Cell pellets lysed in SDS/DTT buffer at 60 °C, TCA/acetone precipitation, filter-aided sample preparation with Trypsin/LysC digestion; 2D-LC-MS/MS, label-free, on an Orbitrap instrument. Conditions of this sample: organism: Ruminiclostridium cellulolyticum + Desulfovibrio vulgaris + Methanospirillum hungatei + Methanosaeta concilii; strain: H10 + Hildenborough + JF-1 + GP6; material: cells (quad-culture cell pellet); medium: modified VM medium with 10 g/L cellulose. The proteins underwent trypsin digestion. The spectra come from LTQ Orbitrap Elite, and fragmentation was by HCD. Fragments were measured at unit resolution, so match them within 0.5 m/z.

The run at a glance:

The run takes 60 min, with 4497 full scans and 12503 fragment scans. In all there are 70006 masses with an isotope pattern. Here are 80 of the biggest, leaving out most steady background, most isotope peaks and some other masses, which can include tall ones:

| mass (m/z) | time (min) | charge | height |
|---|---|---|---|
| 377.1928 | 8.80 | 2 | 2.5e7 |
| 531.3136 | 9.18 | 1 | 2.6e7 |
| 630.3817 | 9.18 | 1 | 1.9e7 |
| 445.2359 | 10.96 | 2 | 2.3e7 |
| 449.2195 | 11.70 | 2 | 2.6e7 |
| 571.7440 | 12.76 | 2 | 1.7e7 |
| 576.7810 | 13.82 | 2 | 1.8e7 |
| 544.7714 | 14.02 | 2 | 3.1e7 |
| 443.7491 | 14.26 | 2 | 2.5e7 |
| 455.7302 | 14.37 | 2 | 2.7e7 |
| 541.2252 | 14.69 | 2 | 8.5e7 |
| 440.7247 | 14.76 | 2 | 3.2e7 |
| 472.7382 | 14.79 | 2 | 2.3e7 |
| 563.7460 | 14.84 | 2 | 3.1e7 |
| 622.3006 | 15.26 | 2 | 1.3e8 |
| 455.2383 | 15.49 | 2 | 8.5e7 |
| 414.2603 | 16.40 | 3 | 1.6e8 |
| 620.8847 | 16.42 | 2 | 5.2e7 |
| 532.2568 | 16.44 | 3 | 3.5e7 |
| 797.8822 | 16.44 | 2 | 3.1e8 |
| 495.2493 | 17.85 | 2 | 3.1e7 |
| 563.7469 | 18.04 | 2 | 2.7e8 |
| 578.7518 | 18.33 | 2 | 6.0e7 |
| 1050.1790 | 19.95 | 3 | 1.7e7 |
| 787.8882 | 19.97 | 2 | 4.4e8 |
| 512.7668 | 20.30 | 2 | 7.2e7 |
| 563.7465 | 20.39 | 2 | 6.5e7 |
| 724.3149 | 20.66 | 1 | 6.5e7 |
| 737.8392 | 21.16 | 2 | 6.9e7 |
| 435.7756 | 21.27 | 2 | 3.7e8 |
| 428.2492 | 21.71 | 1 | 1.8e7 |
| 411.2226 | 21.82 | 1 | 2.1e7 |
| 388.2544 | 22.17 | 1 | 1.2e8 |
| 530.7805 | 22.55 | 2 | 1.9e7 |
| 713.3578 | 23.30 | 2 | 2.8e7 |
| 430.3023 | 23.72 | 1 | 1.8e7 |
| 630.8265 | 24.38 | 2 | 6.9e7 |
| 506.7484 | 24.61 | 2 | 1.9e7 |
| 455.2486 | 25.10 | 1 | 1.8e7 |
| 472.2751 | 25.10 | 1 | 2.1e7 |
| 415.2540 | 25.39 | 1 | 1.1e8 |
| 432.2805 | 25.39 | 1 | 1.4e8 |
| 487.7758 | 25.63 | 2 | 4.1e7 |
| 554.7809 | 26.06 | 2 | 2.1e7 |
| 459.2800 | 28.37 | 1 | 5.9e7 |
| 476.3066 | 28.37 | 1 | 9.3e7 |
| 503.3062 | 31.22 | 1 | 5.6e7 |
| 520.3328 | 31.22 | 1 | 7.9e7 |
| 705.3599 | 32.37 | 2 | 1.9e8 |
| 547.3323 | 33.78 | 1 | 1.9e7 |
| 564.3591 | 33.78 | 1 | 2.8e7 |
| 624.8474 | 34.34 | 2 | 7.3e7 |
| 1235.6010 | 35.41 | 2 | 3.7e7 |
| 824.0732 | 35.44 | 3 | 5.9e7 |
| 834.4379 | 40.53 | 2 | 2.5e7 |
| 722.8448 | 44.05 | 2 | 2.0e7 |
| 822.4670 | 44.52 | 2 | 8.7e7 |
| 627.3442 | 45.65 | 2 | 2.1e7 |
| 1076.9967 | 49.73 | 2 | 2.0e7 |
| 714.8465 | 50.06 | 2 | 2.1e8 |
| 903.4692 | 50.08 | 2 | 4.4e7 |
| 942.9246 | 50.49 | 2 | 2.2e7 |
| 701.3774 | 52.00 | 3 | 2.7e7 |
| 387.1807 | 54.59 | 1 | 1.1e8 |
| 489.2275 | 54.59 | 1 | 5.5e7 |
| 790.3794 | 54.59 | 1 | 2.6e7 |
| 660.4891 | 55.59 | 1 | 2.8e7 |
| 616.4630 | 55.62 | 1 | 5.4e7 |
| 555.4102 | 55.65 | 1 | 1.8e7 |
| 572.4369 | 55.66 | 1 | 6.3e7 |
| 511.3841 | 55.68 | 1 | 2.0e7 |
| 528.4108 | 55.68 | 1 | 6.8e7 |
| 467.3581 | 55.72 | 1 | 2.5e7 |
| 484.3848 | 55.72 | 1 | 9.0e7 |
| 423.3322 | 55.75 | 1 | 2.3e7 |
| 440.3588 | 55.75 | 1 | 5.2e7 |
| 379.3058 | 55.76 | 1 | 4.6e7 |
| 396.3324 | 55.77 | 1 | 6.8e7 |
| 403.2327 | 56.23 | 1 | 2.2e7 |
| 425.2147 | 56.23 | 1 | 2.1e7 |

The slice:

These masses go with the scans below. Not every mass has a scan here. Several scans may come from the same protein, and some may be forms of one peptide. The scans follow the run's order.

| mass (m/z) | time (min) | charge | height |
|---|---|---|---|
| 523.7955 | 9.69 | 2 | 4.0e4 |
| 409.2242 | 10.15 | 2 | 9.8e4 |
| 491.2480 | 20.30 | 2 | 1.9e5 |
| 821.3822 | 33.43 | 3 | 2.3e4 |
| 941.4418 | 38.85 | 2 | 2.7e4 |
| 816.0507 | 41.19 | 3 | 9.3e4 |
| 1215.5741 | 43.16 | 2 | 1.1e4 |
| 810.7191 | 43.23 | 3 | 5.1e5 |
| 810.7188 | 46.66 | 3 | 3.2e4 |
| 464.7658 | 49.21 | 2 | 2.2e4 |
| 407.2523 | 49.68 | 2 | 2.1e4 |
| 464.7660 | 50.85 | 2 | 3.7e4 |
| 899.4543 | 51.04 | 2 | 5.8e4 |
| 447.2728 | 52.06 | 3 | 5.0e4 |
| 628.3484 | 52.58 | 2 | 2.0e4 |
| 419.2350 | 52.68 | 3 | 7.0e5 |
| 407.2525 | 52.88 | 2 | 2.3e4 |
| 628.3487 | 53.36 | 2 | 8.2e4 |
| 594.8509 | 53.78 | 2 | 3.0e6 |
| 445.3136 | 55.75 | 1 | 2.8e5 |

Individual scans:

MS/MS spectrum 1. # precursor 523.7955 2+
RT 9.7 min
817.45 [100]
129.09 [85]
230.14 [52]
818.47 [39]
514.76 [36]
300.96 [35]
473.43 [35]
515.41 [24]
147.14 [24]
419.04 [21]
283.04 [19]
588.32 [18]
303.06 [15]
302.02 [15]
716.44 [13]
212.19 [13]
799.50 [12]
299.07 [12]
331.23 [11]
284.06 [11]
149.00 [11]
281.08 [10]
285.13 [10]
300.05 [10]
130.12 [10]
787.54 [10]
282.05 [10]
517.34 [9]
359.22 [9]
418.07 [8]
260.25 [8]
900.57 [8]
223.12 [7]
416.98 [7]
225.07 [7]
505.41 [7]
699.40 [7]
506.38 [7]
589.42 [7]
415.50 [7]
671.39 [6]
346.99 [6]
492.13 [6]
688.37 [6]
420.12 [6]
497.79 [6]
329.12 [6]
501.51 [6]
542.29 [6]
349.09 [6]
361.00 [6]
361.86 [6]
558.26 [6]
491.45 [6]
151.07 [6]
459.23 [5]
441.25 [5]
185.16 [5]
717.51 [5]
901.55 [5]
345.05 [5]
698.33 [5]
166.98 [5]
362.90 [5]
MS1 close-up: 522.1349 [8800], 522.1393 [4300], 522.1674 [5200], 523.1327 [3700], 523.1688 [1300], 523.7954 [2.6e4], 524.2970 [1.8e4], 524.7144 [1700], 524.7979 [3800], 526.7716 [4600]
Marked peaks: [(129.09, "y1-18"), (147.14, "y1"), (212.19, "b2-18"), (230.14, "b2"), (260.25, "y2"), (331.23, "b3"), (359.22, "y3"), (441.25, "b4-18"), (459.23, "b4"), (473.43, "y9^2"), (514.76, "precursor-18^2"), (588.32, "y6"), (589.42, "y6 13C"), (671.39, "b7-17"), (688.37, "b7"), (698.33, "y7-18"), (699.40, "y7-17"), (716.44, "y7"), (717.51, "y7 13C"), (787.54, "b8"), (799.50, "y8-18"), (817.45, "y8"), (818.47, "y8 13C"), (900.57, "b9"), (901.55, "b9 13C")]
Proposed peptide: TKTQGGDVIK
Assignment confidence: almost certain
Protein: ABC transporter related (Ccel_2909, B8I8A3)

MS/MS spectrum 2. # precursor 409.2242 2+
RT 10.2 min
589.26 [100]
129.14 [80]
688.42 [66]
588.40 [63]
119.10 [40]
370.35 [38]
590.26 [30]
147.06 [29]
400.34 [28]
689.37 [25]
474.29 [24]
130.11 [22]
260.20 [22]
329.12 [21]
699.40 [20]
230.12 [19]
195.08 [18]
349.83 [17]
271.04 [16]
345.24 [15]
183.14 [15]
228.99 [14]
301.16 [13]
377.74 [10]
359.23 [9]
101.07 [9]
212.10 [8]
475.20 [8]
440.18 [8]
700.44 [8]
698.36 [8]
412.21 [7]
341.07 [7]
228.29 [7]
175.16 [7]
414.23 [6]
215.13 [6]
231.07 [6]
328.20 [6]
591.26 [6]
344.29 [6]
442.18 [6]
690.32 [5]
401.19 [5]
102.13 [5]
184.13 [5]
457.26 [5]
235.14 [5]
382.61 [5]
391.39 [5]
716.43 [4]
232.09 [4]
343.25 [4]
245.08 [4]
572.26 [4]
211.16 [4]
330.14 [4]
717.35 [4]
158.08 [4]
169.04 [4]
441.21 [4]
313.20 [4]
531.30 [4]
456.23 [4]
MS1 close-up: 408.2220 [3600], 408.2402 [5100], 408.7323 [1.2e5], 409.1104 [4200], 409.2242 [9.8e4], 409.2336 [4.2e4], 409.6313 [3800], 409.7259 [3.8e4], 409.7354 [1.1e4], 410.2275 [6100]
Against scan 1, this peptide measures about 229.14 Da lighter. Shared peaks include that scan's y1, y2, y3, y6 and y7. Moved by the same mass: that scan's b4 to 230.12 (b2 here).
Marked peaks: [(129.14, "y1-18"), (147.06, "y1"), (212.10, "b2-18"), (230.12, "b2"), (260.20, "y2"), (344.29, "b4"), (349.83, "y7-18^2"), (359.23, "y3"), (400.34, "precursor-18^2"), (442.18, "b5-17"), (456.23, "y4-18"), (457.26, "y4-17"), (474.29, "y4"), (475.20, "y4 13C"), (531.30, "y5"), (588.40, "y6"), (698.36, "y7-18"), (699.40, "y7-17"), (700.44, "y7-17 13C"), (716.43, "y7")]
Proposed peptide: TQGGDVIK
Assignment confidence: almost certain
Protein: ABC transporter related (Ccel_2909, B8I8A3)

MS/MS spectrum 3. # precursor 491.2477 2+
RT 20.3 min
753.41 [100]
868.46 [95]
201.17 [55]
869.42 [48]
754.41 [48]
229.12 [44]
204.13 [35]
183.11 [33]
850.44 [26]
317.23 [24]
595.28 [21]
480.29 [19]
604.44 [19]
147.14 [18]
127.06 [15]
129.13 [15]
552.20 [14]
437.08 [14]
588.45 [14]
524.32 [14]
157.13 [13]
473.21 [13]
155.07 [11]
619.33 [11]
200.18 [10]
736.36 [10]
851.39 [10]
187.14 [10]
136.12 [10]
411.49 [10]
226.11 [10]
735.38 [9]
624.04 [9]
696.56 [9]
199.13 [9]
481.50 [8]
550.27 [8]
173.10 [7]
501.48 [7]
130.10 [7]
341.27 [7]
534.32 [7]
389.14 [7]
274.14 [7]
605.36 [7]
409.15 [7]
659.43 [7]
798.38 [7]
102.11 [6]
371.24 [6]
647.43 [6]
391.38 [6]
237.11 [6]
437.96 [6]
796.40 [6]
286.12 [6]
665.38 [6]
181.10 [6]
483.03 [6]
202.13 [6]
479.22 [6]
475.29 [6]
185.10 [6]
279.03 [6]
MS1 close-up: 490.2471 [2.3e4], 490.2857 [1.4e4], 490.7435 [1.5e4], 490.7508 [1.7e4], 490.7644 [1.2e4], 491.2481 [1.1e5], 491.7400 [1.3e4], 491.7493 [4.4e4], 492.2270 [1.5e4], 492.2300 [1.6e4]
Marked peaks: [(129.13, "y1-18"), (136.12, "Y immonium"), (147.14, "y1"), (187.14, "y2-17"), (201.17, "a2"), (204.13, "y2"), (229.12, "b2"), (286.12, "b3"), (317.23, "y3"), (480.29, "y4"), (595.28, "y5"), (665.38, "b6"), (735.38, "y7-18"), (736.36, "y7-17"), (753.41, "y7"), (754.41, "y7 13C"), (850.44, "y8-18"), (868.46, "y8"), (869.42, "y8 13C")]
Proposed peptide: LDGTDYIGK
Assignment confidence: almost certain
Protein: ABC transporter related (Ccel_2909, B8I8A3)

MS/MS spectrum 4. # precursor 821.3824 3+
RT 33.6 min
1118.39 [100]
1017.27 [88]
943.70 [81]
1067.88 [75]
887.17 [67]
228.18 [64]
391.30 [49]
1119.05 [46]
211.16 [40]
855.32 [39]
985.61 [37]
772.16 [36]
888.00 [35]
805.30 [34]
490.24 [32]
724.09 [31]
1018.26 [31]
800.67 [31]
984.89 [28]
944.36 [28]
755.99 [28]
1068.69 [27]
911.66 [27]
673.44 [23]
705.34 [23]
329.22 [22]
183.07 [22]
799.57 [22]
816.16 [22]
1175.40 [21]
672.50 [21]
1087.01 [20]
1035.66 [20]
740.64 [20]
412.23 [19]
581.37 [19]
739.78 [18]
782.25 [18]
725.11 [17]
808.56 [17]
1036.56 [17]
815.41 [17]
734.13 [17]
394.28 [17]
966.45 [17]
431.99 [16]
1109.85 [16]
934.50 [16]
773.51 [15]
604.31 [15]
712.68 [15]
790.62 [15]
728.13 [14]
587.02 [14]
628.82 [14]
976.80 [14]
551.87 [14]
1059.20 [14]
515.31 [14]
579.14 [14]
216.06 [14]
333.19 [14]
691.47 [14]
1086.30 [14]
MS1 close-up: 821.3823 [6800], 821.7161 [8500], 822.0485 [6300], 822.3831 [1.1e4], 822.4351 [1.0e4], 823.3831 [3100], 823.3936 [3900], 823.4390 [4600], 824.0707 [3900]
Marked peaks: [(211.16, "b2-17"), (228.18, "b2"), (329.22, "b3"), (333.19, "y3"), (412.23, "b4-18"), (515.31, "y9^2"), (579.14, "y10^2"), (581.37, "y5"), (587.02, "b10-18^2"), (673.44, "b6-17"), (705.34, "y12^2"), (728.13, "y6"), (755.99, "y13^2"), (782.25, "y7-17"), (799.57, "y7"), (805.30, "y14^2"), (815.41, "precursor-18^3"), (887.17, "y15^2"), (934.50, "b8-18 or y16-18^2"), (943.70, "y16^2"), (1017.27, "y17^2"), (1067.88, "y18^2"), (1118.39, "y19^2"), (1175.40, "y20^2")]
Proposed peptide: LNTTFIYVTHDQTEAM[Oxidation]TM[Oxidation]GTR
Assignment confidence: almost certain
Protein: ABC transporter related (Ccel_2909, B8I8A3)

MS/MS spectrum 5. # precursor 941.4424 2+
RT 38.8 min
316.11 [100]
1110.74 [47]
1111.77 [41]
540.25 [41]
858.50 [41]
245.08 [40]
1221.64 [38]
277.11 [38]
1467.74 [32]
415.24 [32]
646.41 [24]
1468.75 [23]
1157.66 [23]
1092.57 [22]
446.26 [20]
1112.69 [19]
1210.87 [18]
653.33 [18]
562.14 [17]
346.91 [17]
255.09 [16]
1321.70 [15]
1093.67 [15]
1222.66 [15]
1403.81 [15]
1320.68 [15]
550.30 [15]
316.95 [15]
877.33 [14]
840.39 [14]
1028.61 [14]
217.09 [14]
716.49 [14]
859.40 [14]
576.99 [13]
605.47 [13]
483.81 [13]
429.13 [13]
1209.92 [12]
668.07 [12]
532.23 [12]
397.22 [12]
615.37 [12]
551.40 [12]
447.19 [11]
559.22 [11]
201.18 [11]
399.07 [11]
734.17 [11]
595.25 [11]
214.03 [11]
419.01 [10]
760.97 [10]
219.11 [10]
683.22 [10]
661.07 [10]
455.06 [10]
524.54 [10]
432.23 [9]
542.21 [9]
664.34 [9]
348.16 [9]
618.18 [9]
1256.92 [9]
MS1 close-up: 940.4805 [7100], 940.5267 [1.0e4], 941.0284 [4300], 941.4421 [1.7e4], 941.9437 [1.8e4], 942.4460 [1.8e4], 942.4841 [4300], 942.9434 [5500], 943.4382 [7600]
Marked peaks: [(201.18, "y2-17"), (217.09, "a2"), (245.08, "b2"), (316.11, "b3"), (397.22, "b4-18"), (415.24, "b4"), (446.26, "y4"), (562.14, "b5"), (646.41, "y6"), (661.07, "y12^2"), (858.50, "y8"), (877.33, "b8"), (1092.57, "y10"), (1093.67, "y10 13C"), (1221.64, "y11"), (1222.66, "y11 13C"), (1320.68, "y12"), (1321.70, "y12 13C"), (1467.74, "y13"), (1468.75, "y13 13C")]
Proposed peptide: DEAVFVESM[Oxidation]PDSIVEAK
Assignment confidence: almost certain
Protein: ABC transporter related (Ccel_2909, B8I8A3)

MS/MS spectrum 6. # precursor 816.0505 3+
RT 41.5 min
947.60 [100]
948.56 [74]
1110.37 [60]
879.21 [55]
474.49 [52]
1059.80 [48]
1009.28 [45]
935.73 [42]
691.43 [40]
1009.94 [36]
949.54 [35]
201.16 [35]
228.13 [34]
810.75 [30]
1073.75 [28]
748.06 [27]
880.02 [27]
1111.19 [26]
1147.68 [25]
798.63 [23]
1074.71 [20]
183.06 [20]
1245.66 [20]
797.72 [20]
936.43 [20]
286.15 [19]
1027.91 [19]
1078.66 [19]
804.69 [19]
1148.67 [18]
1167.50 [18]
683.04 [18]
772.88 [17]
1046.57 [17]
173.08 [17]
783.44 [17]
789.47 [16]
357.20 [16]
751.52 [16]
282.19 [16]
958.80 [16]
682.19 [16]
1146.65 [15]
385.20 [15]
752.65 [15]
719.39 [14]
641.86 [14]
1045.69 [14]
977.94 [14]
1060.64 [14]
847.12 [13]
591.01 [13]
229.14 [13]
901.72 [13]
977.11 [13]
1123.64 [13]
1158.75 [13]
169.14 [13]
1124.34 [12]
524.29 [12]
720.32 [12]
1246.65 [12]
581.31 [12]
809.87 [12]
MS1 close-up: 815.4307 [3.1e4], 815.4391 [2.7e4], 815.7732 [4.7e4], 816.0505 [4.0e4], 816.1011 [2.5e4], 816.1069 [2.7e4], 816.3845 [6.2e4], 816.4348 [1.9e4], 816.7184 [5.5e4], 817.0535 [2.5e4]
Compared with scan 4, the neutral mass is about 16.00 Da lighter. The peaks in common include scan 4's b2 and y5. Shifted by that mass, divided by the ion's charge: scan 4's y7 to 783.44, y13^2 to 748.06, y14^2 to 797.72, y15^2 to 879.21, y16^2 to 935.73.
Marked peaks: [(228.13, "b2"), (581.31, "y5"), (748.06, "y13^2"), (783.44, "y7"), (797.72, "y14^2"), (879.21, "y15^2"), (935.73, "y16^2"), (1009.28, "y17^2"), (1059.80, "y18^2"), (1110.37, "y19^2"), (1167.50, "y20^2")]
Proposed peptide: LNTTFIYVTHDQTEAMTM[Oxidation]GTR
Assignment confidence: highly likely
Other possibilities: LNTTFIYVTHDQTEAM[Oxidation]TMGTR (less likely)
Protein: ABC transporter related (Ccel_2909, B8I8A3)

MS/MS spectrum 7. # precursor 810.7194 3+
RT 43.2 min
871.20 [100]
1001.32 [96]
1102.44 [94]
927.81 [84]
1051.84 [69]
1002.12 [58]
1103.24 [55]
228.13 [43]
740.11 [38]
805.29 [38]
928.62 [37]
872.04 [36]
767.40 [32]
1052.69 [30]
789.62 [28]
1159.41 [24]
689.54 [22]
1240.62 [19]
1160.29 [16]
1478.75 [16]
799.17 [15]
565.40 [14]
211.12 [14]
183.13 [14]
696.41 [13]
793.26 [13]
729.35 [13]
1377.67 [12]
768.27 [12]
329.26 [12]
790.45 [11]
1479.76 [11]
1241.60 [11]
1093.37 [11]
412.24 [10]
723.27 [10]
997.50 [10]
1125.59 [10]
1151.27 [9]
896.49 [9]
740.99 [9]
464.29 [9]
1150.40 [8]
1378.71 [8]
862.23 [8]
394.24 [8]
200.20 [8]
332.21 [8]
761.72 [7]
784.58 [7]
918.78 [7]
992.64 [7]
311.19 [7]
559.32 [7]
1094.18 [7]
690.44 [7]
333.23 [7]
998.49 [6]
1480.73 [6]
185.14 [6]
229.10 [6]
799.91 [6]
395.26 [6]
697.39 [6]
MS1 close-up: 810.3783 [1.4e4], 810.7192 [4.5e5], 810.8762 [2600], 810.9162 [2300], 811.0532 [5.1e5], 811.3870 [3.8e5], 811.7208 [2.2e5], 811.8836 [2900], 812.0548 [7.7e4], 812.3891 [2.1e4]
Compared with scan 6, the neutral mass is about 15.99 Da lighter. Shared peaks include that scan's b2. Moved by the same mass, divided by the ion's charge: that scan's y5 to 565.40, y7 to 767.40, y13^2 to 740.11, y14^2 to 789.62, y15^2 to 871.20.
Marked peaks: [(200.20, "a2"), (211.12, "b2-17"), (228.13, "b2"), (311.19, "b3-18"), (329.26, "b3"), (412.24, "b4-18"), (464.29, "y4"), (559.32, "b5-18"), (565.40, "y5"), (689.54, "y12^2"), (696.41, "y6"), (697.39, "y6 13C"), (740.11, "y13^2"), (767.40, "y7"), (768.27, "y7 13C"), (789.62, "y14^2"), (871.20, "y15^2"), (896.49, "y8"), (927.81, "y16^2"), (997.50, "y9"), (998.49, "y9 13C"), (1001.32, "y17^2"), (1051.84, "y18^2"), (1102.44, "y19^2"), (1125.59, "y10"), (1159.41, "y20^2"), (1240.62, "y11"), (1241.60, "y11 13C"), (1377.67, "y12"), (1378.71, "y12 13C"), (1478.75, "y13"), (1479.76, "y13 13C")]
Proposed peptide: LNTTFIYVTHDQTEAMTMGTR
Assignment confidence: almost certain
Protein: ABC transporter related (Ccel_2909, B8I8A3)

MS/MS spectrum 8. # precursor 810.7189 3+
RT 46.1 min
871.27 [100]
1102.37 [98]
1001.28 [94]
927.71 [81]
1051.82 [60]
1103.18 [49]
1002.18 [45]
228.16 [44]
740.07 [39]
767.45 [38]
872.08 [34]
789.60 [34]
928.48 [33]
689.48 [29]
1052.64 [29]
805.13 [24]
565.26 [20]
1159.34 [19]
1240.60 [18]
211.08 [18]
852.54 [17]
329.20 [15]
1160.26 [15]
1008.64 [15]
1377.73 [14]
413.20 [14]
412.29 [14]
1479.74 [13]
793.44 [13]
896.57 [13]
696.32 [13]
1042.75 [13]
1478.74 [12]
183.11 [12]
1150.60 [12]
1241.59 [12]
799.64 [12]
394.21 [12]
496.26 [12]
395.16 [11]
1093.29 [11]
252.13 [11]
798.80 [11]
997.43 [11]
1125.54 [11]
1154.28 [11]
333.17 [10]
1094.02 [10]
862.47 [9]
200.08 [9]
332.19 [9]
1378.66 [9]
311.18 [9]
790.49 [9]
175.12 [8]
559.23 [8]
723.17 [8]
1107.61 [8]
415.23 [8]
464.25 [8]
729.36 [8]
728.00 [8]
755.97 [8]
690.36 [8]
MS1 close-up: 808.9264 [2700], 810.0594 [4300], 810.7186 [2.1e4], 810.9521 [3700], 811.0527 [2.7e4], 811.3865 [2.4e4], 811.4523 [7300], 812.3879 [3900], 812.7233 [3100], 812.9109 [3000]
Same precursor as scan 7, but 3 min later. Shared peaks include scan 7's y13^2, y14^2, y15^2, y16^2, y17^2, y18^2, y19^2 and y20^2.
Marked peaks: [(175.12, "y1"), (200.08, "a2"), (211.08, "b2-17"), (228.16, "b2"), (311.18, "b3-18"), (329.20, "b3"), (333.17, "y3"), (412.29, "b4-18"), (413.20, "b4-17"), (464.25, "y4"), (559.23, "b5-18"), (565.26, "y5"), (689.48, "y12^2"), (696.32, "y6"), (740.07, "y13^2"), (767.45, "y7"), (789.60, "y14^2"), (805.13, "precursor-18^3"), (871.27, "y15^2"), (896.57, "y8"), (927.71, "y16^2"), (997.43, "y9"), (1001.28, "y17^2"), (1042.75, "y18-18^2"), (1051.82, "y18^2"), (1102.37, "y19^2"), (1125.54, "y10"), (1159.34, "y20^2"), (1240.60, "y11"), (1241.59, "y11 13C"), (1377.73, "y12"), (1378.66, "y12 13C"), (1478.74, "y13"), (1479.74, "y13 13C")]
Proposed peptide: LNTTFIYVTHDQTEAMTMGTR
Assignment confidence: almost certain
Protein: ABC transporter related (Ccel_2909, B8I8A3)

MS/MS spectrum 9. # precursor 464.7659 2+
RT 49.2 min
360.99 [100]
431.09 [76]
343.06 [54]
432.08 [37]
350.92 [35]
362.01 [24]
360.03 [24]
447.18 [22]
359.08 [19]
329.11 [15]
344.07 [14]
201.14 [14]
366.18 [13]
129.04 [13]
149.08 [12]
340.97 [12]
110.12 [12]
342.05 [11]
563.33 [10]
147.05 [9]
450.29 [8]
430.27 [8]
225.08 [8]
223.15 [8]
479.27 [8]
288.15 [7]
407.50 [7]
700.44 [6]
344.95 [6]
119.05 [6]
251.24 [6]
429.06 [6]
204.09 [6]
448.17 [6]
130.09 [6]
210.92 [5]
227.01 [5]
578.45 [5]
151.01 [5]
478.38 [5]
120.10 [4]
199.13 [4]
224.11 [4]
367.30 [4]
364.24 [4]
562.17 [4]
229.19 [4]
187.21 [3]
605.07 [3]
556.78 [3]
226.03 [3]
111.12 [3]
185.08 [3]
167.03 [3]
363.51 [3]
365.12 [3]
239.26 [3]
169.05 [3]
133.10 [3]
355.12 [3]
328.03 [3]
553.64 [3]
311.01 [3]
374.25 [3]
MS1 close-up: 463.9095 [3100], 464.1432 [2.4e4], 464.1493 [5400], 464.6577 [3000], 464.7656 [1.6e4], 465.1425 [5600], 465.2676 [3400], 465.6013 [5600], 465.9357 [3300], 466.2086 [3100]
Marked peaks: [(110.12, "H immonium"), (129.04, "y1-18"), (147.05, "y1"), (201.14, "a2"), (204.09, "y2"), (229.19, "b2"), (350.92, "y6^2"), (366.18, "b3"), (367.30, "b3 13C"), (450.29, "y4"), (479.27, "b4"), (563.33, "y5"), (578.45, "b5"), (700.44, "y6")]
Proposed peptide: DLHLVFGK
Assignment confidence: almost certain
Protein: ABC transporter related (Ccel_2909, B8I8A3)

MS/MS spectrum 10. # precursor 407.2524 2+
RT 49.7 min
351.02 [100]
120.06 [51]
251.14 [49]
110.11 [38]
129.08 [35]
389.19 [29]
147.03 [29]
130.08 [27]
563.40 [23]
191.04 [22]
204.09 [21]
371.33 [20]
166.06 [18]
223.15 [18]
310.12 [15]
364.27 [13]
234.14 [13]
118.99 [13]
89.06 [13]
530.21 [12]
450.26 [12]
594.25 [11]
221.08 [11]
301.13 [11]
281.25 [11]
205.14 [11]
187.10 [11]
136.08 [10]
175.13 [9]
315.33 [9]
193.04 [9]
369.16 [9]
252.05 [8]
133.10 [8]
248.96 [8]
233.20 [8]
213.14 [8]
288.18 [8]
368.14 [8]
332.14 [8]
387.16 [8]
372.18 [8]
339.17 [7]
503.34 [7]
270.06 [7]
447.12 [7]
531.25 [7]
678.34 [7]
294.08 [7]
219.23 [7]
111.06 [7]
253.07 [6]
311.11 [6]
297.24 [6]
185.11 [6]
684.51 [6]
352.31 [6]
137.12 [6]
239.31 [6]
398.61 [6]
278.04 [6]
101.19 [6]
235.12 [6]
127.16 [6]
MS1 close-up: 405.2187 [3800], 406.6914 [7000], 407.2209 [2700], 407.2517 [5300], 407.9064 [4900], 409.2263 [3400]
Compared with scan 9, this peptide measures about 115.03 Da lighter. The peaks in common include that scan's y1, y2, y4 and y5. Shifted by that mass: scan 9's b3 to 251.14 (b2 here), b4 to 364.27 (b3 here).
Marked peaks: [(110.11, "H immonium"), (120.06, "F immonium"), (129.08, "y1-18"), (147.03, "y1"), (187.10, "y2-17"), (204.09, "y2"), (223.15, "a2"), (233.20, "b2-18"), (251.14, "b2"), (351.02, "y6^2 or y3"), (364.27, "b3"), (450.26, "y4"), (563.40, "y5")]
Proposed peptide: LHLVFGK
Assignment confidence: almost certain
Protein: ABC transporter related (Ccel_2909, B8I8A3)

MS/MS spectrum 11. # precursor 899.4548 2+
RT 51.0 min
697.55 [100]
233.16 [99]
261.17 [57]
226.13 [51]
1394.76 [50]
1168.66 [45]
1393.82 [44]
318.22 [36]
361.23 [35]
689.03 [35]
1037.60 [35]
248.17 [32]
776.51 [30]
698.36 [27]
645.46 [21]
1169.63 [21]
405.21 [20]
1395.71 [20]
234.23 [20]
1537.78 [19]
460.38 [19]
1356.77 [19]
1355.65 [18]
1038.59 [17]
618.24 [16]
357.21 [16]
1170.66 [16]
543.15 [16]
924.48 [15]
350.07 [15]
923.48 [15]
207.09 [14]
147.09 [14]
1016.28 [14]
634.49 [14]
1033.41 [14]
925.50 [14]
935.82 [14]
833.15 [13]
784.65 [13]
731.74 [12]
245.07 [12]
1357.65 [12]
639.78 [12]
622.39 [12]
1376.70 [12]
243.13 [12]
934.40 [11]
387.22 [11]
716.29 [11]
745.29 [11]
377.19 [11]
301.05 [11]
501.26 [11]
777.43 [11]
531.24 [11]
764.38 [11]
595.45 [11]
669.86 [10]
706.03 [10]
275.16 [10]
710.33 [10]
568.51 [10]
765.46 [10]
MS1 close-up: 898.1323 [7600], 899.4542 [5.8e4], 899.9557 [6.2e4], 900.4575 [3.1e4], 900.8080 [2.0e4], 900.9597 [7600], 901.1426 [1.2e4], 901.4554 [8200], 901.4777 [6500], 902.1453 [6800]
Marked peaks: [(147.09, "y1"), (233.16, "a2"), (243.13, "b2-18"), (248.17, "y2"), (261.17, "b2"), (318.22, "b3"), (361.23, "y3"), (377.19, "a4"), (387.22, "b4-18"), (405.21, "b4"), (460.38, "y4"), (531.24, "y5"), (645.46, "y6"), (697.55, "y12^2"), (776.51, "y7"), (777.43, "y7 13C"), (923.48, "y8"), (1037.60, "y9"), (1038.59, "y9 13C"), (1168.66, "y10"), (1169.63, "y10 13C"), (1376.70, "y12-17"), (1393.82, "y12"), (1537.78, "y14")]
Proposed peptide: FIGSPQMNFMNAVLTK
Assignment confidence: almost certain
Protein: ABC transporter related (Ccel_2909, B8I8A3)

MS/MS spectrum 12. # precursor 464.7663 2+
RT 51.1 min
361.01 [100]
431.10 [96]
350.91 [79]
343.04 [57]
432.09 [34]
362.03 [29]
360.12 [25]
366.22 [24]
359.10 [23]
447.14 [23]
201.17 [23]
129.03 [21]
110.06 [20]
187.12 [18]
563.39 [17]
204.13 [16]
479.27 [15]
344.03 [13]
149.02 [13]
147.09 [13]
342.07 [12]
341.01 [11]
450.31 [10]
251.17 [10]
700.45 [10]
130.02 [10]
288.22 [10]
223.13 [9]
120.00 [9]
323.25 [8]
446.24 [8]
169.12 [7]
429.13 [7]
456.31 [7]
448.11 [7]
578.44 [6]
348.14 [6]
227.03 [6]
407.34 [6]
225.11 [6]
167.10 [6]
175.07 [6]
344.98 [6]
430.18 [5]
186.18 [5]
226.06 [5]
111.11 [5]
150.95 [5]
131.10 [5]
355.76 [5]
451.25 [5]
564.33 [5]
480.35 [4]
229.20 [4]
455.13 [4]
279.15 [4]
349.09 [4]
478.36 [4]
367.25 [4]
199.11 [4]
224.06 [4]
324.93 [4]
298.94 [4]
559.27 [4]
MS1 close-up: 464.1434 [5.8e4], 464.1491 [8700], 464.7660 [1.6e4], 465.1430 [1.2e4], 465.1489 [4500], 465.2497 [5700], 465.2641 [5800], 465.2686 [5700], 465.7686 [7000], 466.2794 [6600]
The same precursor as scan 9, but 2 min later. Recurring here: scan 9's b4, b5, y1, y2, y4, y5, y6 and y6^2.
Marked peaks: [(110.06, "H immonium"), (120.00, "F immonium"), (129.03, "y1-18"), (147.09, "y1"), (186.18, "y2-18"), (187.12, "y2-17"), (201.17, "a2"), (204.13, "y2"), (229.20, "b2"), (348.14, "b3-18"), (350.91, "y6^2"), (366.22, "b3"), (367.25, "b3 13C"), (450.31, "y4"), (479.27, "b4"), (480.35, "b4 13C"), (563.39, "y5"), (564.33, "y5 13C"), (578.44, "b5"), (700.45, "y6")]
Proposed peptide: DLHLVFGK
Assignment confidence: almost certain
Protein: ABC transporter related (Ccel_2909, B8I8A3)

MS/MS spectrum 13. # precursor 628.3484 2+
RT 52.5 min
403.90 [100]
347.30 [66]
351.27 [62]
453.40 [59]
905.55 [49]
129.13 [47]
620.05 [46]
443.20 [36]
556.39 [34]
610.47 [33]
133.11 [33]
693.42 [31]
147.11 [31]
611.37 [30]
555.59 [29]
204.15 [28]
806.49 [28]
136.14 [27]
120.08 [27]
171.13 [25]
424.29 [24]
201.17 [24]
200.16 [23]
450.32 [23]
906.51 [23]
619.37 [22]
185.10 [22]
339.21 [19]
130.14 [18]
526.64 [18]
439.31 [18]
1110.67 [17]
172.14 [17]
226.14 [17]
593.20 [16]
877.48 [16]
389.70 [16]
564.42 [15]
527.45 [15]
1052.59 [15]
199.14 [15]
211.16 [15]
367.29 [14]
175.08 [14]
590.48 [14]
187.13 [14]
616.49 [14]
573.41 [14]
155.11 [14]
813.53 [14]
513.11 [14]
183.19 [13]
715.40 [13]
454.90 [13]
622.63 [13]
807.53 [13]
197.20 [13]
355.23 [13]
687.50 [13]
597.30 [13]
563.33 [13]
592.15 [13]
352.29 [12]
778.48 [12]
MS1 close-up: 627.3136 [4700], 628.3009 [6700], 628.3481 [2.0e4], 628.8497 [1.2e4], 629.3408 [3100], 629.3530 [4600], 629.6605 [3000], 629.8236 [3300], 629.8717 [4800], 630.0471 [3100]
Against scan 12, this peptide measures about 327.16 Da heavier. Recurring here: that scan's y1, y2, y4 and y5. Moved by the same mass: scan 12's b2 to 556.39 (b5 here), b3 to 693.42 (b6 here), b4 to 806.49 (b7 here), b5 to 905.55 (b8 here).
Marked peaks: [(120.08, "F immonium"), (129.13, "a1"), (147.11, "y1"), (187.13, "y2-17"), (197.20, "b2-17"), (204.15, "y2"), (347.30, "b6^2"), (351.27, "y3"), (352.29, "y3 13C"), (403.90, "b7^2"), (443.20, "b4"), (450.32, "y4"), (453.40, "b8^2"), (556.39, "b5"), (563.33, "y5"), (619.37, "precursor-18^2"), (693.42, "b6"), (778.48, "a7"), (806.49, "b7"), (807.53, "b7 13C"), (813.53, "y7"), (905.55, "b8"), (906.51, "b8 13C"), (1052.59, "b9")]
Proposed peptide: RGNDLHLVFGK
Assignment confidence: almost certain
Protein: ABC transporter related (Ccel_2909, B8I8A3)

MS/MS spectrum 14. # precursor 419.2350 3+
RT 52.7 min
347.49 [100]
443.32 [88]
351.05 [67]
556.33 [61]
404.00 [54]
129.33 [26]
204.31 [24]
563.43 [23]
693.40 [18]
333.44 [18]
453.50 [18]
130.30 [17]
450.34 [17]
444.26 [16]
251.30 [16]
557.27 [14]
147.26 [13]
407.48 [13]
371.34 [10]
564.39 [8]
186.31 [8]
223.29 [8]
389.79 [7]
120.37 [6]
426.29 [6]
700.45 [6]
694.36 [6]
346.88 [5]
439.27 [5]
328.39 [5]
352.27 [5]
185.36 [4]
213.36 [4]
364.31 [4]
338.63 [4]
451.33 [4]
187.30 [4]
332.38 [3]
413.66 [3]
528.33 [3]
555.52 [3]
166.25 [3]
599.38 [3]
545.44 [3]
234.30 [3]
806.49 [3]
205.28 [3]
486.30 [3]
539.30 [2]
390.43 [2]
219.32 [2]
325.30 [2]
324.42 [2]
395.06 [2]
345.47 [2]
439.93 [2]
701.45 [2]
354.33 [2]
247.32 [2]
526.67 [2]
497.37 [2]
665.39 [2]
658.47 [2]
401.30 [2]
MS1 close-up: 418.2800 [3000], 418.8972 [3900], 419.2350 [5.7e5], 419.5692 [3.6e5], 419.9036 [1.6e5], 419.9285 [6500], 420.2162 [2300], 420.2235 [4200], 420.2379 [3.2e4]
Same neutral mass as scan 13, at another charge and at about the same time. The peaks in common include that scan's b6^2, b7, b7^2, b8^2, y1, y2, y4 and y5.
Marked peaks: [(147.26, "y1"), (204.31, "y2"), (347.49, "b6^2"), (351.05, "y6^2"), (404.00, "b7^2"), (407.48, "y7^2"), (426.29, "b4-17"), (443.32, "b4"), (444.26, "b4 13C"), (450.34, "y4"), (451.33, "y4 13C"), (453.50, "b8^2"), (555.52, "b10^2"), (556.33, "b5"), (557.27, "b5 13C"), (563.43, "y5"), (564.39, "y5 13C"), (693.40, "b6"), (694.36, "b6 13C"), (700.45, "y6"), (701.45, "y6 13C"), (806.49, "b7")]
Proposed peptide: RGNDLHLVFGK
Assignment confidence: almost certain
Protein: ABC transporter related (Ccel_2909, B8I8A3)

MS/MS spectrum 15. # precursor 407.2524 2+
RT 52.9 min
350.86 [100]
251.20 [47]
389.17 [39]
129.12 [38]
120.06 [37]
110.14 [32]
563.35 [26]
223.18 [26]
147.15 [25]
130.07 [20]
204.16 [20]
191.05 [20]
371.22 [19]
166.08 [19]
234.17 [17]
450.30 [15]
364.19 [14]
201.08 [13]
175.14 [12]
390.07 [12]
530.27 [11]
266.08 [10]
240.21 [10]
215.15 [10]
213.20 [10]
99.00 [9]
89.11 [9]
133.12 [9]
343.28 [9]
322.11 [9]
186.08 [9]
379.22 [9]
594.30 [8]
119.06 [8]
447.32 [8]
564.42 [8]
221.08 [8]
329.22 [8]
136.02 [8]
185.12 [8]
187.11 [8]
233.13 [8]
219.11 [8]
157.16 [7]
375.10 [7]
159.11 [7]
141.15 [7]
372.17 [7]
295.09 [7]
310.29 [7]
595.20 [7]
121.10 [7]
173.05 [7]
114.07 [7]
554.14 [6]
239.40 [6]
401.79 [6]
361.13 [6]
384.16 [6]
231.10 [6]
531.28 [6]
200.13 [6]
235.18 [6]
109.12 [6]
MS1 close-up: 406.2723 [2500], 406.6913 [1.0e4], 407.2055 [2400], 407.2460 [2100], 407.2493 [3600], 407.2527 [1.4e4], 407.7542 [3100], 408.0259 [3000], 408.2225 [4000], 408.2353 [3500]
The same precursor as scan 10, but 3 min later. Shared peaks include that scan's b2, b3, y1, y2, y4 and y5.
Marked peaks: [(110.14, "H immonium"), (120.06, "F immonium"), (129.12, "y1-18"), (147.15, "y1"), (204.16, "y2"), (223.18, "a2"), (233.13, "b2-18"), (251.20, "b2"), (350.86, "y6^2"), (364.19, "b3"), (450.30, "y4"), (563.35, "y5"), (564.42, "y5 13C")]
Proposed peptide: LHLVFGK
Assignment confidence: almost certain
Protein: ABC transporter related (Ccel_2909, B8I8A3)

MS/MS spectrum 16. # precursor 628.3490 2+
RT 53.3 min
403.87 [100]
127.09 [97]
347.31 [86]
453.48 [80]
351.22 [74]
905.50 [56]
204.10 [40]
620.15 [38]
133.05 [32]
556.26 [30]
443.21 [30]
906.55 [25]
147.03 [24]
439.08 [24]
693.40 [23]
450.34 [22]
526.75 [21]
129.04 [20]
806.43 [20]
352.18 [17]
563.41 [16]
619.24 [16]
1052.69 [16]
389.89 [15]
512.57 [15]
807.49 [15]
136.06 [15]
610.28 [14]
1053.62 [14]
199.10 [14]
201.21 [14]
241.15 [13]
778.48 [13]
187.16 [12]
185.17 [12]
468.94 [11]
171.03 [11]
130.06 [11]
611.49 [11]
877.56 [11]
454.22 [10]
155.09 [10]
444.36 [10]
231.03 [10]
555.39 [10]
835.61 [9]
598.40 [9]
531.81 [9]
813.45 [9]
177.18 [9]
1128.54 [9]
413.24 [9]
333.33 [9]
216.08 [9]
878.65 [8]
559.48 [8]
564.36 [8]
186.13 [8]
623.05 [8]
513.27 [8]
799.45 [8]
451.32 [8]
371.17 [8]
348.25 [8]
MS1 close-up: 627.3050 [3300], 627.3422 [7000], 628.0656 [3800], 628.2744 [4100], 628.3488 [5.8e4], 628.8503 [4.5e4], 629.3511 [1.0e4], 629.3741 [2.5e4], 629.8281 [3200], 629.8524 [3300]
The same neutral mass as scan 14, in a different charge state. Shared peaks include that scan's b6^2, b7, b7^2, b8^2, y1, y2, y4 and y5.
Marked peaks: [(129.04, "a1 or y1-18"), (147.03, "y1"), (187.16, "y2-17"), (204.10, "y2"), (347.31, "b6^2"), (351.22, "y3"), (352.18, "y3 13C"), (403.87, "b7^2"), (443.21, "b4"), (444.36, "b4 13C"), (450.34, "y4"), (451.32, "y4 13C"), (453.48, "b8^2"), (556.26, "b5"), (563.41, "y5"), (564.36, "y5 13C"), (619.24, "precursor-18^2"), (693.40, "b6"), (778.48, "a7"), (806.43, "b7"), (813.45, "y7"), (877.56, "a8"), (905.50, "b8"), (906.55, "b8 13C"), (1052.69, "b9")]
Proposed peptide: RGNDLHLVFGK
Assignment confidence: almost certain
Protein: ABC transporter related (Ccel_2909, B8I8A3)

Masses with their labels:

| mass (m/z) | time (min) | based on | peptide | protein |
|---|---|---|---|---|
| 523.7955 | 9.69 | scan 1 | TKTQGGDVIK | ABC transporter related (B8I8A3) |
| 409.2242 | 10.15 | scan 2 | TQGGDVIK | ABC transporter related (B8I8A3) |
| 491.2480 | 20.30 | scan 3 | LDGTDYIGK | ABC transporter related (B8I8A3) |
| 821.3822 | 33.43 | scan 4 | LNTTFIYVTHDQTEAM[Oxidation]TM[Oxidation]GTR | ABC transporter related (B8I8A3) |
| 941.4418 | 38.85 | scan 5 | DEAVFVESM[Oxidation]PDSIVEAK | ABC transporter related (B8I8A3) |
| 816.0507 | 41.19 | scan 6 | LNTTFIYVTHDQTEAMTM[Oxidation]GTR (site uncertain) | ABC transporter related (B8I8A3) |
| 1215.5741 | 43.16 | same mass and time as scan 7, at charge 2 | LNTTFIYVTHDQTEAMTMGTR | ABC transporter related (B8I8A3) |
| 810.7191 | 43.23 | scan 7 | LNTTFIYVTHDQTEAMTMGTR | ABC transporter related (B8I8A3) |
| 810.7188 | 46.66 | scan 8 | LNTTFIYVTHDQTEAMTMGTR | ABC transporter related (B8I8A3) |
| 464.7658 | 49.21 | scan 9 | DLHLVFGK | ABC transporter related (B8I8A3) |
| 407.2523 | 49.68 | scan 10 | LHLVFGK | ABC transporter related (B8I8A3) |
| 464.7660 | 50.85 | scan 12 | DLHLVFGK | ABC transporter related (B8I8A3) |
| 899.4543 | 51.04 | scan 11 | FIGSPQMNFMNAVLTK | ABC transporter related (B8I8A3) |
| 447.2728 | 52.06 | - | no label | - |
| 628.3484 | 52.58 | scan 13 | RGNDLHLVFGK | ABC transporter related (B8I8A3) |
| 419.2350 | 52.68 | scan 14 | RGNDLHLVFGK | ABC transporter related (B8I8A3) |
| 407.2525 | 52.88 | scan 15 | LHLVFGK | ABC transporter related (B8I8A3) |
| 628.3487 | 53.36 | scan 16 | RGNDLHLVFGK | ABC transporter related (B8I8A3) |
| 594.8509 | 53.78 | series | likely an ethoxylated polymer, one of a series 44.026 Da apart in neutral mass | - |
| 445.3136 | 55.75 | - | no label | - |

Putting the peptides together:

- Scans 1, 2, 3, 4, 5, 6, 7, 8, 9, 10, 11, 12, 13, 14, 15 and 16: 9 peptides of ABC transporter related (Ccel_2909, B8I8A3). These scans cover residues 184-204, 234-260, 273-281, 294-310 and 342-351 of its 372 residues.